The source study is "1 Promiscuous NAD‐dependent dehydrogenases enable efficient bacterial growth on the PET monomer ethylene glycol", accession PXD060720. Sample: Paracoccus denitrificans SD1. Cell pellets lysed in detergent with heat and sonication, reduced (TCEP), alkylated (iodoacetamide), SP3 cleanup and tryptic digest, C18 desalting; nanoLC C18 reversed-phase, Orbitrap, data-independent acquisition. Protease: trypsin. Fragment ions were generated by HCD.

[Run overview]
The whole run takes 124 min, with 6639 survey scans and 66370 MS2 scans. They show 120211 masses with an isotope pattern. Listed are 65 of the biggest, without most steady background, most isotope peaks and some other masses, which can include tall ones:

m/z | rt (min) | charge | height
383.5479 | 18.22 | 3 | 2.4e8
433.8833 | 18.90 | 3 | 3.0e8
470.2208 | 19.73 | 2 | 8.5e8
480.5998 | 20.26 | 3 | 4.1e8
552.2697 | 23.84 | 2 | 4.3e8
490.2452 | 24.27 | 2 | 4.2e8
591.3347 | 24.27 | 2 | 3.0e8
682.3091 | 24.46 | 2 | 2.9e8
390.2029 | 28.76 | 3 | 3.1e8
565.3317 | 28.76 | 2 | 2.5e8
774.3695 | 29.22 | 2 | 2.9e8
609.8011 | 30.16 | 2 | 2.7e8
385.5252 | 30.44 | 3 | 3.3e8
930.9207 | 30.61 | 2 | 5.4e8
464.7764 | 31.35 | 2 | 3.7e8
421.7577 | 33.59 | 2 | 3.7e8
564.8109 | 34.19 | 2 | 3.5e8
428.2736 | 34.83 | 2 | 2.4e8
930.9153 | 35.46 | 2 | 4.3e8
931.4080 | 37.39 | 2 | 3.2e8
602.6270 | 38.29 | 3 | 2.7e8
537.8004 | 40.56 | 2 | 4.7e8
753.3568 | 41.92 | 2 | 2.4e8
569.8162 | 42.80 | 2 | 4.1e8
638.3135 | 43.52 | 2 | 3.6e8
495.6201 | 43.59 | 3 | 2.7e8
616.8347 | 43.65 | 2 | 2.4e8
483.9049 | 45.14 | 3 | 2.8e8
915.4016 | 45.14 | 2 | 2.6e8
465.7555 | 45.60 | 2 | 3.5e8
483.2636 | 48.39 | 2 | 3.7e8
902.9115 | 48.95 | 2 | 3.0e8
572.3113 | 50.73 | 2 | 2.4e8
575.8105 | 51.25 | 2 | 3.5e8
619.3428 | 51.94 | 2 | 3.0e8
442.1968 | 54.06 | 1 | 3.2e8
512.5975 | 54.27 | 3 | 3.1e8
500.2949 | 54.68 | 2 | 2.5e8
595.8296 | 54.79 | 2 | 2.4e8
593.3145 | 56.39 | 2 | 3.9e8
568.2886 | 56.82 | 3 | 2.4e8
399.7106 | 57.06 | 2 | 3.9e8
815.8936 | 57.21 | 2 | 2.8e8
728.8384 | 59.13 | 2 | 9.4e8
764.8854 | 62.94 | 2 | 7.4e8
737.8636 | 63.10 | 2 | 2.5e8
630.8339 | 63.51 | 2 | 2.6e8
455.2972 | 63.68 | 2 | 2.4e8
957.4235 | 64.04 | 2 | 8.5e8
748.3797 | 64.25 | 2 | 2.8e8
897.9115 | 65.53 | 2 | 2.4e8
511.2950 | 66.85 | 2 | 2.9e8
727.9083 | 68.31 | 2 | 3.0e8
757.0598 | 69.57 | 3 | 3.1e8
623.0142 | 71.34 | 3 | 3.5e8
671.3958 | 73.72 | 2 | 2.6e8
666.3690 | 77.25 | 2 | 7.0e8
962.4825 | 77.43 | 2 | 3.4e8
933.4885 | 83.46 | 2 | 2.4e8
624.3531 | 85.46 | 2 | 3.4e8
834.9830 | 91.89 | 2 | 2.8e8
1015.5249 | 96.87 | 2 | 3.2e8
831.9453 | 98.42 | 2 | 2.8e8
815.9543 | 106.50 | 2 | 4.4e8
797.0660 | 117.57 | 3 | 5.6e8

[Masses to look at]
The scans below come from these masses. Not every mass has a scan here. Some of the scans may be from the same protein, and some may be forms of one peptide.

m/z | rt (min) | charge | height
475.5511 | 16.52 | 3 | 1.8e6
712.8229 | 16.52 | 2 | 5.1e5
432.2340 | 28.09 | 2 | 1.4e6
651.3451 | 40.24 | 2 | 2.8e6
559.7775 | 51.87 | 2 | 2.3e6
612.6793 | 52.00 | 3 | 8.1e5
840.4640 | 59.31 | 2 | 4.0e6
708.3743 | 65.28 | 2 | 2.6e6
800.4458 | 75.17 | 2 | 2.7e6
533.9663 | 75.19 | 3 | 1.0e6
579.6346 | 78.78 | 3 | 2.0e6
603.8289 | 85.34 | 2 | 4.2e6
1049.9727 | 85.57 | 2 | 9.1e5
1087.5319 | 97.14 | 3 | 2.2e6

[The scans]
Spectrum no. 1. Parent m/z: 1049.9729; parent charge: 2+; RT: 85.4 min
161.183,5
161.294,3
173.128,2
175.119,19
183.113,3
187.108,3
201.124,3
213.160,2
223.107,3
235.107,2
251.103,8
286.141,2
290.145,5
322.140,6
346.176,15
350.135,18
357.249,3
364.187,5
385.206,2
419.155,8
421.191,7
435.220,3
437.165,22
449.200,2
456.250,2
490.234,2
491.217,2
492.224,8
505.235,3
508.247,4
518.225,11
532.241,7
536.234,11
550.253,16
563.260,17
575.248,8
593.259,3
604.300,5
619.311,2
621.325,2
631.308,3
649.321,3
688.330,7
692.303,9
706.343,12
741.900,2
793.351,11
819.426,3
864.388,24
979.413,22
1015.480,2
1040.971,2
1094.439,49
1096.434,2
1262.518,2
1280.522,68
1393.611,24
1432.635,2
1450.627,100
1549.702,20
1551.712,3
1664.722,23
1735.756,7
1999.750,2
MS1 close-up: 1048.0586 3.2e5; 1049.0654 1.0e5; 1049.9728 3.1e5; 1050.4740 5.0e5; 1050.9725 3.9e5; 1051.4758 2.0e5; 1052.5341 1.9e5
Peak assignments: 173.13 -> a_2, 175.12 -> y_1, 183.11 -> b_2-H2O, 201.12 -> b_2, 223.11 -> internal-SY-CO, 235.11 -> internal-YA, 251.10 -> internal-SY, 286.14 -> internal-ADV, 290.15 -> y_2, 322.14 -> internal-SYA, 346.18 -> b_3-H2O, 350.14 -> internal-YAD, 364.19 -> b_3, 385.21 -> internal-DVGL, 421.19 -> y_3, 435.22 -> b_4, 437.17 -> internal-SYAD, 449.20 -> internal-YADV, 492.22 -> y_4, 532.24 -> b_5-H2O, 550.25 -> b_5, 563.26 -> y_5, 621.33 -> a_6, 631.31 -> b_6-H2O, 649.32 -> b_6, 688.33 -> b_7-H2O, 692.30 -> y_6, 706.34 -> b_7, 793.35 -> y_7, 819.43 -> b_8, 864.39 -> y_8, 979.41 -> y_9, 1040.97 -> precursor-H2O++, 1094.44 -> y_10, 1262.52 -> y_11-H2O, 1280.52 -> y_11, 1393.61 -> y_12, 1450.63 -> y_13, 1549.70 -> y_14, 1664.72 -> y_15, 1735.76 -> y_16
What it could be:
1. ISYADVGLWDDATEAAMDR | 0.99

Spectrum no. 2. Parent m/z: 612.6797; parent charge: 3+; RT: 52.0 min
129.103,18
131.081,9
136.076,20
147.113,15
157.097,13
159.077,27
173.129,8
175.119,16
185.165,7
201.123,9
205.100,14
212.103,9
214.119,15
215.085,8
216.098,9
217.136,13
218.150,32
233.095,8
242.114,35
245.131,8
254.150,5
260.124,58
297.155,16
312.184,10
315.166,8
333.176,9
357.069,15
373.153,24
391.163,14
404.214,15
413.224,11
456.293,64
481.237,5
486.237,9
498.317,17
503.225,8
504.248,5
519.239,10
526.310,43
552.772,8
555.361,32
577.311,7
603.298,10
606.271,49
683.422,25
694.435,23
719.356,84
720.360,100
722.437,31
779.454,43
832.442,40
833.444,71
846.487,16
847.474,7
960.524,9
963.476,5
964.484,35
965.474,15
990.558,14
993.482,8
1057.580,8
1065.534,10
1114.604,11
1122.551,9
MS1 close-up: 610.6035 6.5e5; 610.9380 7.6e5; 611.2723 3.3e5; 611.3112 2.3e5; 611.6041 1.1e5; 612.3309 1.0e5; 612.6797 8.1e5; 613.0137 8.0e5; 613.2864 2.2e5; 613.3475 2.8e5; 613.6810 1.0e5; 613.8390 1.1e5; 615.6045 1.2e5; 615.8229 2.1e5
Peak assignments: 136.08 -> imm(Y), 175.12 -> y_1, 254.15 -> internal-PVG, 312.18 -> b_5++, 413.22 -> b_3, 456.29 -> y_4, 498.32 -> a_4, 503.23 -> internal-PNYQ, 526.31 -> b_4, 555.36 -> y_5, 577.31 -> b_10++, 683.42 -> y_6, 694.44 -> a_6, 722.44 -> b_6, 779.45 -> b_7, 846.49 -> y_7, 960.52 -> y_8, 990.56 -> b_9, 1057.58 -> y_9, 1114.60 -> y_10
What it could be:
1. RQQIPVGPNYQVPLAR | 0.99

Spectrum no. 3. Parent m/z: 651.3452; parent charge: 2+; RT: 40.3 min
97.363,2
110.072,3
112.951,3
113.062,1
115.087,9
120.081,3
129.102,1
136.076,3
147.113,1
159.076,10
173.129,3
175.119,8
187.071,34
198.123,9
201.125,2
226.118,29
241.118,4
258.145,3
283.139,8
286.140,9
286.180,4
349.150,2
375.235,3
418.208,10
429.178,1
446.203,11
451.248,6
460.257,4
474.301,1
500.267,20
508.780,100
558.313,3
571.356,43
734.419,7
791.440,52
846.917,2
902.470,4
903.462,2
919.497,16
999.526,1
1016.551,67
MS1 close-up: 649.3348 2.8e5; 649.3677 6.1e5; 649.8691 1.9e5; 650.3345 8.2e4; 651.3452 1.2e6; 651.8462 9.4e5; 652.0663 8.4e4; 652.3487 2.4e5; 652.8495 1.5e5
Peak assignments: 136.08 -> imm(Y), 159.08 -> a_2, 173.13 -> internal-VT-CO, 175.12 -> y_1, 187.07 -> b_2, 198.12 -> internal-PQ-CO, 201.13 -> internal-VT, 226.12 -> internal-PQ, 258.15 -> a_3, 283.14 -> internal-PQG, 286.14 -> b_3, 349.15 -> internal-QGY, 375.24 -> y_3, 446.20 -> internal-PQGY, 451.25 -> y_8-H2O++, 460.26 -> y_8++, 474.30 -> y_4, 500.27 -> y_9-NH3++, 508.78 -> y_9++, 558.31 -> y_10++, 571.36 -> y_5, 734.42 -> y_6, 791.44 -> y_7, 902.47 -> y_8-NH3, 919.50 -> y_8, 999.53 -> y_9-NH3, 1016.55 -> y_9
What it could be:
1. DAVPQGYPVTVR | 0.99

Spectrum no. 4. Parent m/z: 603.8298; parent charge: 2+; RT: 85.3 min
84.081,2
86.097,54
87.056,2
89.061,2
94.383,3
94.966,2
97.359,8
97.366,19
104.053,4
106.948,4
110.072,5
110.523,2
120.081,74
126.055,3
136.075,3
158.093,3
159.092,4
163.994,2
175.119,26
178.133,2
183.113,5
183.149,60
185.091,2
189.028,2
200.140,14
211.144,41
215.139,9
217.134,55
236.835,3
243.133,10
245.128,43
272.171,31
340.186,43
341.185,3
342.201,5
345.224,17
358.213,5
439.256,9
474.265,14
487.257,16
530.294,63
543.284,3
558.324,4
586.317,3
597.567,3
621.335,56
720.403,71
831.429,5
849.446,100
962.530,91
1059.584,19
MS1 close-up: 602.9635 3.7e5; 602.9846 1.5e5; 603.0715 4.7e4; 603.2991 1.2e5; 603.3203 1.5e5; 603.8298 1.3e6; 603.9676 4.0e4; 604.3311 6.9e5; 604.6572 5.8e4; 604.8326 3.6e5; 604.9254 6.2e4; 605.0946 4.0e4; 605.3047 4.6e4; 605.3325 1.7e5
Peak assignments: 86.10 -> imm(L/I), 120.08 -> imm(F), 158.09 -> y_1-NH3, 175.12 -> y_1, 183.15 -> internal-PL-CO, 211.14 -> internal-PL, 215.14 -> internal-LE-CO, 217.13 -> a_2, 243.13 -> internal-LE, 245.13 -> b_2, 340.19 -> internal-PLE, 342.20 -> internal-LEV, 345.22 -> y_3, 358.21 -> b_3, 439.26 -> internal-PLEV, 474.27 -> y_4, 487.26 -> b_4, 530.29 -> y_9++, 621.34 -> y_5, 720.40 -> y_6, 831.43 -> y_7-H2O, 849.45 -> y_7, 962.53 -> y_8, 1059.58 -> y_9
What it could be:
1. FPLEVFEAVR | 0.99

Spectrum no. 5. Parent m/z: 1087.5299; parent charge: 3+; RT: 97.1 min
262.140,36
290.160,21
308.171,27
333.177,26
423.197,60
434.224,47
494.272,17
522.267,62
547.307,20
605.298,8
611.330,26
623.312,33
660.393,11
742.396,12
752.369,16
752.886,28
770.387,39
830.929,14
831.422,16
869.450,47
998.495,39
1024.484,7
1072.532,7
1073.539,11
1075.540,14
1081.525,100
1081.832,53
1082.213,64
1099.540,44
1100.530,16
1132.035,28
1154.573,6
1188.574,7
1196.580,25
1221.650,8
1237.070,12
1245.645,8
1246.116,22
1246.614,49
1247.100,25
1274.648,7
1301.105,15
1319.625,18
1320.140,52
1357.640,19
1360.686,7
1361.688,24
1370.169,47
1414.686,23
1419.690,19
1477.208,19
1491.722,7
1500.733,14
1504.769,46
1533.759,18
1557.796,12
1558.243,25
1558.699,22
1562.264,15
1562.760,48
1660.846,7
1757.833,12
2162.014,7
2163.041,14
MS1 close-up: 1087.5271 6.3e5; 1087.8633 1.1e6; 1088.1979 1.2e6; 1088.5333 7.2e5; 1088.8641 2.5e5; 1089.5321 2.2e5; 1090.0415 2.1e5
Peak assignments: none
What it could be: no confident match

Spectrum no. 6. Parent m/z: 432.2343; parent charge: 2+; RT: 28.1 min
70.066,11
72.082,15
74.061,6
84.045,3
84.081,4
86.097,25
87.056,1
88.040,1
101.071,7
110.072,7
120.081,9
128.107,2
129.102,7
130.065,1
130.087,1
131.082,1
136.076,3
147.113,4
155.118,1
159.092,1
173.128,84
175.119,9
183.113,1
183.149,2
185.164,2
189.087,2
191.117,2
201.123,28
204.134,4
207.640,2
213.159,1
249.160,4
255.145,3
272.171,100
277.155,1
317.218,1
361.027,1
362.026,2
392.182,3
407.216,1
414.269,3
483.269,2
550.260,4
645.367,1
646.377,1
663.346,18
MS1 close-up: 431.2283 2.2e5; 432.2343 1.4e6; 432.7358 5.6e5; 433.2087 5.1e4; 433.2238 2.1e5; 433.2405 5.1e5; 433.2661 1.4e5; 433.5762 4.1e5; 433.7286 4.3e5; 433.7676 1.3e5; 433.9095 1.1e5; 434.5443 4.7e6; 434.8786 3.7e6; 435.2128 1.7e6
Peak assignments: 70.07 -> imm(P), 72.08 -> imm(V), 74.06 -> a_1, 86.10 -> imm(L/I), 88.04 -> imm(D), 136.08 -> imm(Y), 173.13 -> a_2, 175.12 -> y_1, 183.11 -> b_2-H2O, 185.16 -> internal-VL-CO, 201.12 -> b_2, 213.16 -> internal-VL, 249.16 -> internal-LY-CO, 255.15 -> y_2-NH3, 272.17 -> y_2, 277.16 -> internal-LY, 392.18 -> internal-LYD, 550.26 -> y_4, 663.35 -> y_5
What it could be:
1. TVLYDPR | 0.98

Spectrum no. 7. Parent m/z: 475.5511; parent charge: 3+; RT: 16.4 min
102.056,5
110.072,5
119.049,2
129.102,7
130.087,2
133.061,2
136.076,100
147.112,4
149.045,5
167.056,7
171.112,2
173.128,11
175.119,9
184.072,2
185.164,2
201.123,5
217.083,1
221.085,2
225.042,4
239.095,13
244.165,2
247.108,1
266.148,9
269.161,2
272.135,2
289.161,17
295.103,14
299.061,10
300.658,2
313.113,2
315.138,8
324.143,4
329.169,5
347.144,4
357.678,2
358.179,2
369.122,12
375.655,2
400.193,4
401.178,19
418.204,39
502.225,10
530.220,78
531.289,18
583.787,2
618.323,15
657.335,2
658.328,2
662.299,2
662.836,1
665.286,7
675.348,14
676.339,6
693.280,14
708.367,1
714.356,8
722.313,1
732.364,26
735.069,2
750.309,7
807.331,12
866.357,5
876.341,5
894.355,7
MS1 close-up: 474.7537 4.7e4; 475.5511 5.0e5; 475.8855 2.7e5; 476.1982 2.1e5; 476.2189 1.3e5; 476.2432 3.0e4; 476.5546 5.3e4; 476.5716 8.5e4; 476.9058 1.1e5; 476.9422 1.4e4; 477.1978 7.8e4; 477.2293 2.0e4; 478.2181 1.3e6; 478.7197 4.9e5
Peak assignments: 102.06 -> imm(E), 136.08 -> imm(Y), 173.13 -> internal-SL-CO, 175.12 -> y_1, 201.12 -> internal-SL, 266.15 -> y_4++, 272.14 -> y_2-NH3, 289.16 -> y_2, 300.66 -> y_5-H2O++, 329.17 -> y_6-H2O++, 347.14 -> b_5++, 357.68 -> y_7-H2O++, 375.66 -> b_6++, 400.19 -> y_3-H2O, 401.18 -> b_3, 418.20 -> y_3, 502.23 -> a_4, 530.22 -> b_4, 531.29 -> y_4, 618.32 -> y_5, 657.34 -> y_6-H2O, 665.29 -> a_5, 675.35 -> y_6, 693.28 -> b_5, 714.36 -> y_7-H2O, 722.31 -> a_6, 732.36 -> y_7, 750.31 -> b_6, 807.33 -> b_7, 876.34 -> b_8-H2O, 894.36 -> b_8
What it could be:
1. REDEYGGSLENR | 0.99

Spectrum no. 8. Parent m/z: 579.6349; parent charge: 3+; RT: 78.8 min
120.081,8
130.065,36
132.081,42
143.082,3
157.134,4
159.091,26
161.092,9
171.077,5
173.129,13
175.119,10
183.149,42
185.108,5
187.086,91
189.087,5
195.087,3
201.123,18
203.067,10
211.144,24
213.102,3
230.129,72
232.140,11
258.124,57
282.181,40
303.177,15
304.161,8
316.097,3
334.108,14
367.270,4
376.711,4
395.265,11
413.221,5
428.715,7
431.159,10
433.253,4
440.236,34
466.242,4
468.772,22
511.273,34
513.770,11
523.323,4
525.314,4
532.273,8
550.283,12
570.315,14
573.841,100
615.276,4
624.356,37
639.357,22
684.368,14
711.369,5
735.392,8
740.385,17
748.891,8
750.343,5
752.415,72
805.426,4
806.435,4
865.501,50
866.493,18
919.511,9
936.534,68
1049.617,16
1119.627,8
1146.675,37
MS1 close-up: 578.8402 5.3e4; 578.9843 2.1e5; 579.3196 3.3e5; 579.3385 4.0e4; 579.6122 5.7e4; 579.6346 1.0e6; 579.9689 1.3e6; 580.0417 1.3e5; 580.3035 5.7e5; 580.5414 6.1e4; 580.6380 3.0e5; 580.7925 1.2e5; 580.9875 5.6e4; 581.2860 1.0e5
Peak assignments: 159.09 -> imm(W), 175.12 -> y_1, 183.15 -> internal-PI-CO, 203.07 -> internal-SD, 211.14 -> internal-PI, 230.13 -> a_2, 232.14 -> y_2, 258.12 -> b_2, 282.18 -> internal-PIA, 303.18 -> y_3, 316.10 -> internal-SDM-H2O, 334.11 -> internal-SDM, 376.71 -> y_7++, 395.27 -> internal-PIAI, 413.22 -> internal-MPIA, 431.16 -> internal-SDMP, 433.25 -> y_8++, 440.24 -> y_4, 468.77 -> y_9++, 511.27 -> y_5, 523.32 -> internal-PIAIQ, 525.31 -> y_10++, 573.84 -> y_11++, 624.36 -> y_6, 639.36 -> y_12++, 735.39 -> y_7-NH3, 740.39 -> y_14++, 752.42 -> y_7, 865.50 -> y_8, 919.51 -> y_9-NH3, 936.53 -> y_9, 1049.62 -> y_10, 1146.68 -> y_11
What it could be:
1. AWSDMPIAIQLAHAGR | 0.99

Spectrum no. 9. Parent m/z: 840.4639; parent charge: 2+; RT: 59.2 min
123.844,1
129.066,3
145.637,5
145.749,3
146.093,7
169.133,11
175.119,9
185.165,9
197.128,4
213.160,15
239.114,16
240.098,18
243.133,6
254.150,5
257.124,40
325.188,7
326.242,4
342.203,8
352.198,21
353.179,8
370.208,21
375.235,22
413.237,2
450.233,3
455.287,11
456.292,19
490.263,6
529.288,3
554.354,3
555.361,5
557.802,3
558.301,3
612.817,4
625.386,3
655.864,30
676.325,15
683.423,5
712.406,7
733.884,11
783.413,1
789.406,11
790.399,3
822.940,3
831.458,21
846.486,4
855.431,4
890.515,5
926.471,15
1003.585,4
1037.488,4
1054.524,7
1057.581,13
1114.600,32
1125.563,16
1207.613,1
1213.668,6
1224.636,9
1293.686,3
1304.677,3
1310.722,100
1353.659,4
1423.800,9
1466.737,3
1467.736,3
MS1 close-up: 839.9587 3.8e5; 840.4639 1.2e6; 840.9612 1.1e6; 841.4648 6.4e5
Compared with scan 2, the neutral mass is about 156.10 Da lighter. The peaks in common include that scan's y_1, y_4, y_5, y_6, y_7, y_9 and y_10. Shifted by that mass: that scan's b_3 to 257.12 (b_2 here), b_4 to 370.21 (b_3 here).
Peak assignments: 169.13 -> internal-PV-CO, 175.12 -> y_1, 197.13 -> internal-PV, 239.11 -> b_2-H2O, 240.10 -> b_2-NH3, 254.15 -> internal-PVG, 257.12 -> b_2, 325.19 -> internal-QVP, 352.20 -> b_3-H2O, 353.18 -> b_3-NH3, 370.21 -> b_3, 450.23 -> b_4-NH3, 456.29 -> y_4, 529.29 -> y_9++, 555.36 -> y_5, 557.80 -> y_10++, 558.30 -> y_10++ isotope, 655.86 -> y_12++, 683.42 -> y_6, 712.41 -> y_13++, 831.46 -> precursor-H2O++, 846.49 -> y_7, 1057.58 -> y_9, 1114.60 -> y_10, 1125.56 -> b_10, 1207.61 -> b_11-NH3, 1213.67 -> y_11, 1224.64 -> b_11, 1293.69 -> y_12-NH3, 1310.72 -> y_12, 1423.80 -> y_13
What it could be:
1. QQIPVGPNYQVPLAR | 0.99

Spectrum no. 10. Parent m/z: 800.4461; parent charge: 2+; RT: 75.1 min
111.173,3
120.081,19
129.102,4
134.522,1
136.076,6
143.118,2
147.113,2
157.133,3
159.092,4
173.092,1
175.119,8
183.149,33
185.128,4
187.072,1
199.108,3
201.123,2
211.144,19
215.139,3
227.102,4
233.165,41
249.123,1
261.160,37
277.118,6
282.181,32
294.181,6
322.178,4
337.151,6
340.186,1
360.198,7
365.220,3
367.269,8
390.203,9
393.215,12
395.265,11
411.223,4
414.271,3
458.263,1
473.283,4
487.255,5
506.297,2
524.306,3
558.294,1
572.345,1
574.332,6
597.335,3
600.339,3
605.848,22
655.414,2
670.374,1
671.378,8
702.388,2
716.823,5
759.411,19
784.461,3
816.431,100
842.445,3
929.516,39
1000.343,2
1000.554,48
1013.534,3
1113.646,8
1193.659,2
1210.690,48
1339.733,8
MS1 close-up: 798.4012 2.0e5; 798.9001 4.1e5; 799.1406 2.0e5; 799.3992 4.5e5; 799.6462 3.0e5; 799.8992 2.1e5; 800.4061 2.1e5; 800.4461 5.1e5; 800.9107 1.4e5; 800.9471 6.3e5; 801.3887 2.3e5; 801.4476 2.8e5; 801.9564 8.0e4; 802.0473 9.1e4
Peak assignments: 120.08 -> imm(F), 157.13 -> internal-IA-CO, 175.12 -> y_1, 183.15 -> internal-PI-CO, 185.13 -> internal-IA, 199.11 -> internal-EP-CO, 211.14 -> internal-PI, 215.14 -> internal-TL, 227.10 -> internal-EP, 233.17 -> a_2, 249.12 -> internal-FE-CO, 261.16 -> b_2, 277.12 -> internal-FE, 282.18 -> internal-PIA, 322.18 -> internal-EPI-H2O, 340.19 -> internal-EPI, 360.20 -> y_3, 390.20 -> b_3, 395.27 -> internal-PIAI, 411.22 -> internal-EPIA, 473.28 -> y_4, 487.26 -> b_4, 572.35 -> a_5, 574.33 -> y_5, 597.34 -> y_12-NH3++, 600.34 -> b_5, 605.85 -> y_12++, 670.37 -> y_13++, 671.38 -> b_6, 702.39 -> y_6, 759.41 -> y_7, 784.46 -> b_7, 816.43 -> y_8, 929.52 -> y_9, 1000.55 -> y_10, 1113.65 -> y_11, 1193.66 -> y_12-NH3, 1210.69 -> y_12, 1339.73 -> y_13
What it could be:
1. LFEPIAIGGQTLANR | 0.99

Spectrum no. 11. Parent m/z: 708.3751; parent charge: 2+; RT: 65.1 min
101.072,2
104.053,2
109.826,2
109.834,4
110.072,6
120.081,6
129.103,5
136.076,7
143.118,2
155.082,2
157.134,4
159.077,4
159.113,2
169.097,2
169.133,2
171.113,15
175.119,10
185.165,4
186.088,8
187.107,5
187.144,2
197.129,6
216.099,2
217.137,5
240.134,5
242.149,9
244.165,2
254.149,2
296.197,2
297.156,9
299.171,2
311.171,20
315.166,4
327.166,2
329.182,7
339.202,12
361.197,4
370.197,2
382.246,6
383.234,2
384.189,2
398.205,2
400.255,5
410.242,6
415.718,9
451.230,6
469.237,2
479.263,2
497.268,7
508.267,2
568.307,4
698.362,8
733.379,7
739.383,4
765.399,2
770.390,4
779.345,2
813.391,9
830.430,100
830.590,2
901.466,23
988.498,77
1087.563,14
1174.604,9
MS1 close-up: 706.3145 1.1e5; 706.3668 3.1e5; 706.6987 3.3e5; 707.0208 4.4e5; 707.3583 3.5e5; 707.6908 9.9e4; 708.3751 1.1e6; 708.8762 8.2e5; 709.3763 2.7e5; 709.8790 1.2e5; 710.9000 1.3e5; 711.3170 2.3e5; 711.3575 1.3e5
Peak assignments: 101.07 -> imm(Q), 120.08 -> imm(F), 143.12 -> a_2, 159.08 -> internal-AS, 159.11 -> internal-SV-CO, 169.10 -> internal-AP, 171.11 -> b_2, 175.12 -> y_1, 187.11 -> internal-SV, 216.10 -> internal-GAS, 242.15 -> b_3, 311.17 -> b_4-H2O, 315.17 -> internal-GASV, 329.18 -> b_4, 361.20 -> y_2, 410.24 -> b_5-H2O, 415.72 -> y_6++, 497.27 -> b_6-H2O, 508.27 -> y_3, 568.31 -> b_7-H2O, 733.38 -> y_5, 830.43 -> y_6, 901.47 -> y_7, 988.50 -> y_8, 1087.56 -> y_9, 1174.60 -> y_10
What it could be:
1. LGASVSAPPQFWR | 0.99

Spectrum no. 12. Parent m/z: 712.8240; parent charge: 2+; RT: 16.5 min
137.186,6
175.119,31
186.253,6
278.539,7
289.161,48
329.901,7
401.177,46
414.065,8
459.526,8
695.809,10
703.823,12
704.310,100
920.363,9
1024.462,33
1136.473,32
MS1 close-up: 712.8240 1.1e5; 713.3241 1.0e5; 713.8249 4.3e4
The same neutral mass as scan 7, at another charge and at about the same time. Recurring here: that scan's b_3, y_1 and y_2.
Peak assignments: 175.12 -> y_1, 289.16 -> y_2, 401.18 -> b_3, 703.82 -> precursor-H2O++, 704.31 -> precursor-NH3++, 1024.46 -> y_9, 1136.47 -> b_10
What it could be:
1. REDEYGGSLENR | 0.90

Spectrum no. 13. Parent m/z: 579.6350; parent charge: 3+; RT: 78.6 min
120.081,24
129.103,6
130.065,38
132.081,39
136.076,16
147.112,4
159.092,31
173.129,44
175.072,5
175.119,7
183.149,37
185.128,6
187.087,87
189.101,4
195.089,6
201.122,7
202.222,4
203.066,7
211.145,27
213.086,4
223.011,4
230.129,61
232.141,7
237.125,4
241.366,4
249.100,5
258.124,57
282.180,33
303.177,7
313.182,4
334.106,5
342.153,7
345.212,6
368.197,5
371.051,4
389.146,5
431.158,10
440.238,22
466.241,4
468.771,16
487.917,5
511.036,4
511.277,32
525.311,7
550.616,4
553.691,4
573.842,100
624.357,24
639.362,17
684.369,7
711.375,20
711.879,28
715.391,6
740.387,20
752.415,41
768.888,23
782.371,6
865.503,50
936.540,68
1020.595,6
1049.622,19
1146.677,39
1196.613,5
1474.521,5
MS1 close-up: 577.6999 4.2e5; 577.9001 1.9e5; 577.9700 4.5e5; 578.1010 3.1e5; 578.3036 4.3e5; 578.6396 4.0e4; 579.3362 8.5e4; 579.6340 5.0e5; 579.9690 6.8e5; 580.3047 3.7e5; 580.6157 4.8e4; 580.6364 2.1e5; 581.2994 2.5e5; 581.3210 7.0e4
The same precursor as scan 8 and at about the same time. The peaks in common include scan 8's y_9, y_9++, y_10, y_10++, y_11, y_11++, y_12++ and y_14++.
Peak assignments: 159.09 -> imm(W), 175.07 -> internal-SD-CO, 175.12 -> y_1, 183.15 -> internal-PI-CO, 185.13 -> internal-IA, 203.07 -> internal-SD, 211.15 -> internal-PI, 230.13 -> a_2, 232.14 -> y_2, 258.12 -> b_2, 282.18 -> internal-PIA, 303.18 -> y_3, 334.11 -> internal-SDM, 368.20 -> y_7-NH3++, 389.15 -> internal-WSD, 431.16 -> internal-SDMP, 440.24 -> y_4, 468.77 -> y_9++, 511.28 -> y_5, 525.31 -> y_10++, 573.84 -> y_11++, 624.36 -> y_6, 639.36 -> y_12++, 740.39 -> y_14++, 752.42 -> y_7, 865.50 -> y_8, 936.54 -> y_9, 1049.62 -> y_10, 1146.68 -> y_11
What it could be:
1. AWSDMPIAIQLAHAGR | 0.99

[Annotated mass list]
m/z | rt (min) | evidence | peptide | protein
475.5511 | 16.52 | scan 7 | REDEYGGSLENR | NADH:flavin oxidoreductase/NADH oxidase (A1AZY8)
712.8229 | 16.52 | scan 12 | REDEYGGSLENR | NADH:flavin oxidoreductase/NADH oxidase (A1AZY8)
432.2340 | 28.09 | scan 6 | TVLYDPR | NADH:flavin oxidoreductase/NADH oxidase (A1AZY8)
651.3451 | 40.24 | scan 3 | DAVPQGYPVTVR | NADH:flavin oxidoreductase/NADH oxidase (A1AZY8)
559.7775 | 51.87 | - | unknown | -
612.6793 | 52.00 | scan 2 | RQQIPVGPNYQVPLAR | NADH:flavin oxidoreductase/NADH oxidase (A1AZY8)
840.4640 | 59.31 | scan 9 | QQIPVGPNYQVPLAR | NADH:flavin oxidoreductase/NADH oxidase (A1AZY8)
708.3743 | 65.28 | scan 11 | LGASVSAPPQFWR | NADH:flavin oxidoreductase/NADH oxidase (A1AZY8)
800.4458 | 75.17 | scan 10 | LFEPIAIGGQTLANR | NADH:flavin oxidoreductase/NADH oxidase (A1AZY8)
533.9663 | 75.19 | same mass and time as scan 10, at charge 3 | LFEPIAIGGQTLANR | NADH:flavin oxidoreductase/NADH oxidase (A1AZY8)
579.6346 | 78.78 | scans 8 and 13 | AWSDMPIAIQLAHAGR | NADH:flavin oxidoreductase/NADH oxidase (A1AZY8)
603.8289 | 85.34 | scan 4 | FPLEVFEAVR | NADH:flavin oxidoreductase/NADH oxidase (A1AZY8)
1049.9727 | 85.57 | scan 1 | ISYADVGLWDDATEAAMDR | NADH:flavin oxidoreductase/NADH oxidase (A1AZY8)
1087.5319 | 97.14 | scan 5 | unknown | -

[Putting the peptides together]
- Scans 1, 2, 3, 4, 6, 7, 8, 9, 10, 11, 12 and 13: 10 peptides of NADH:flavin oxidoreductase/NADH oxidase (Pden_0720, A1AZY8). These scans cover residues 6-20, 68-86, 93-108, 198-209, 212-233, 274-289, 328-334 and 343-355 of its 367 residues.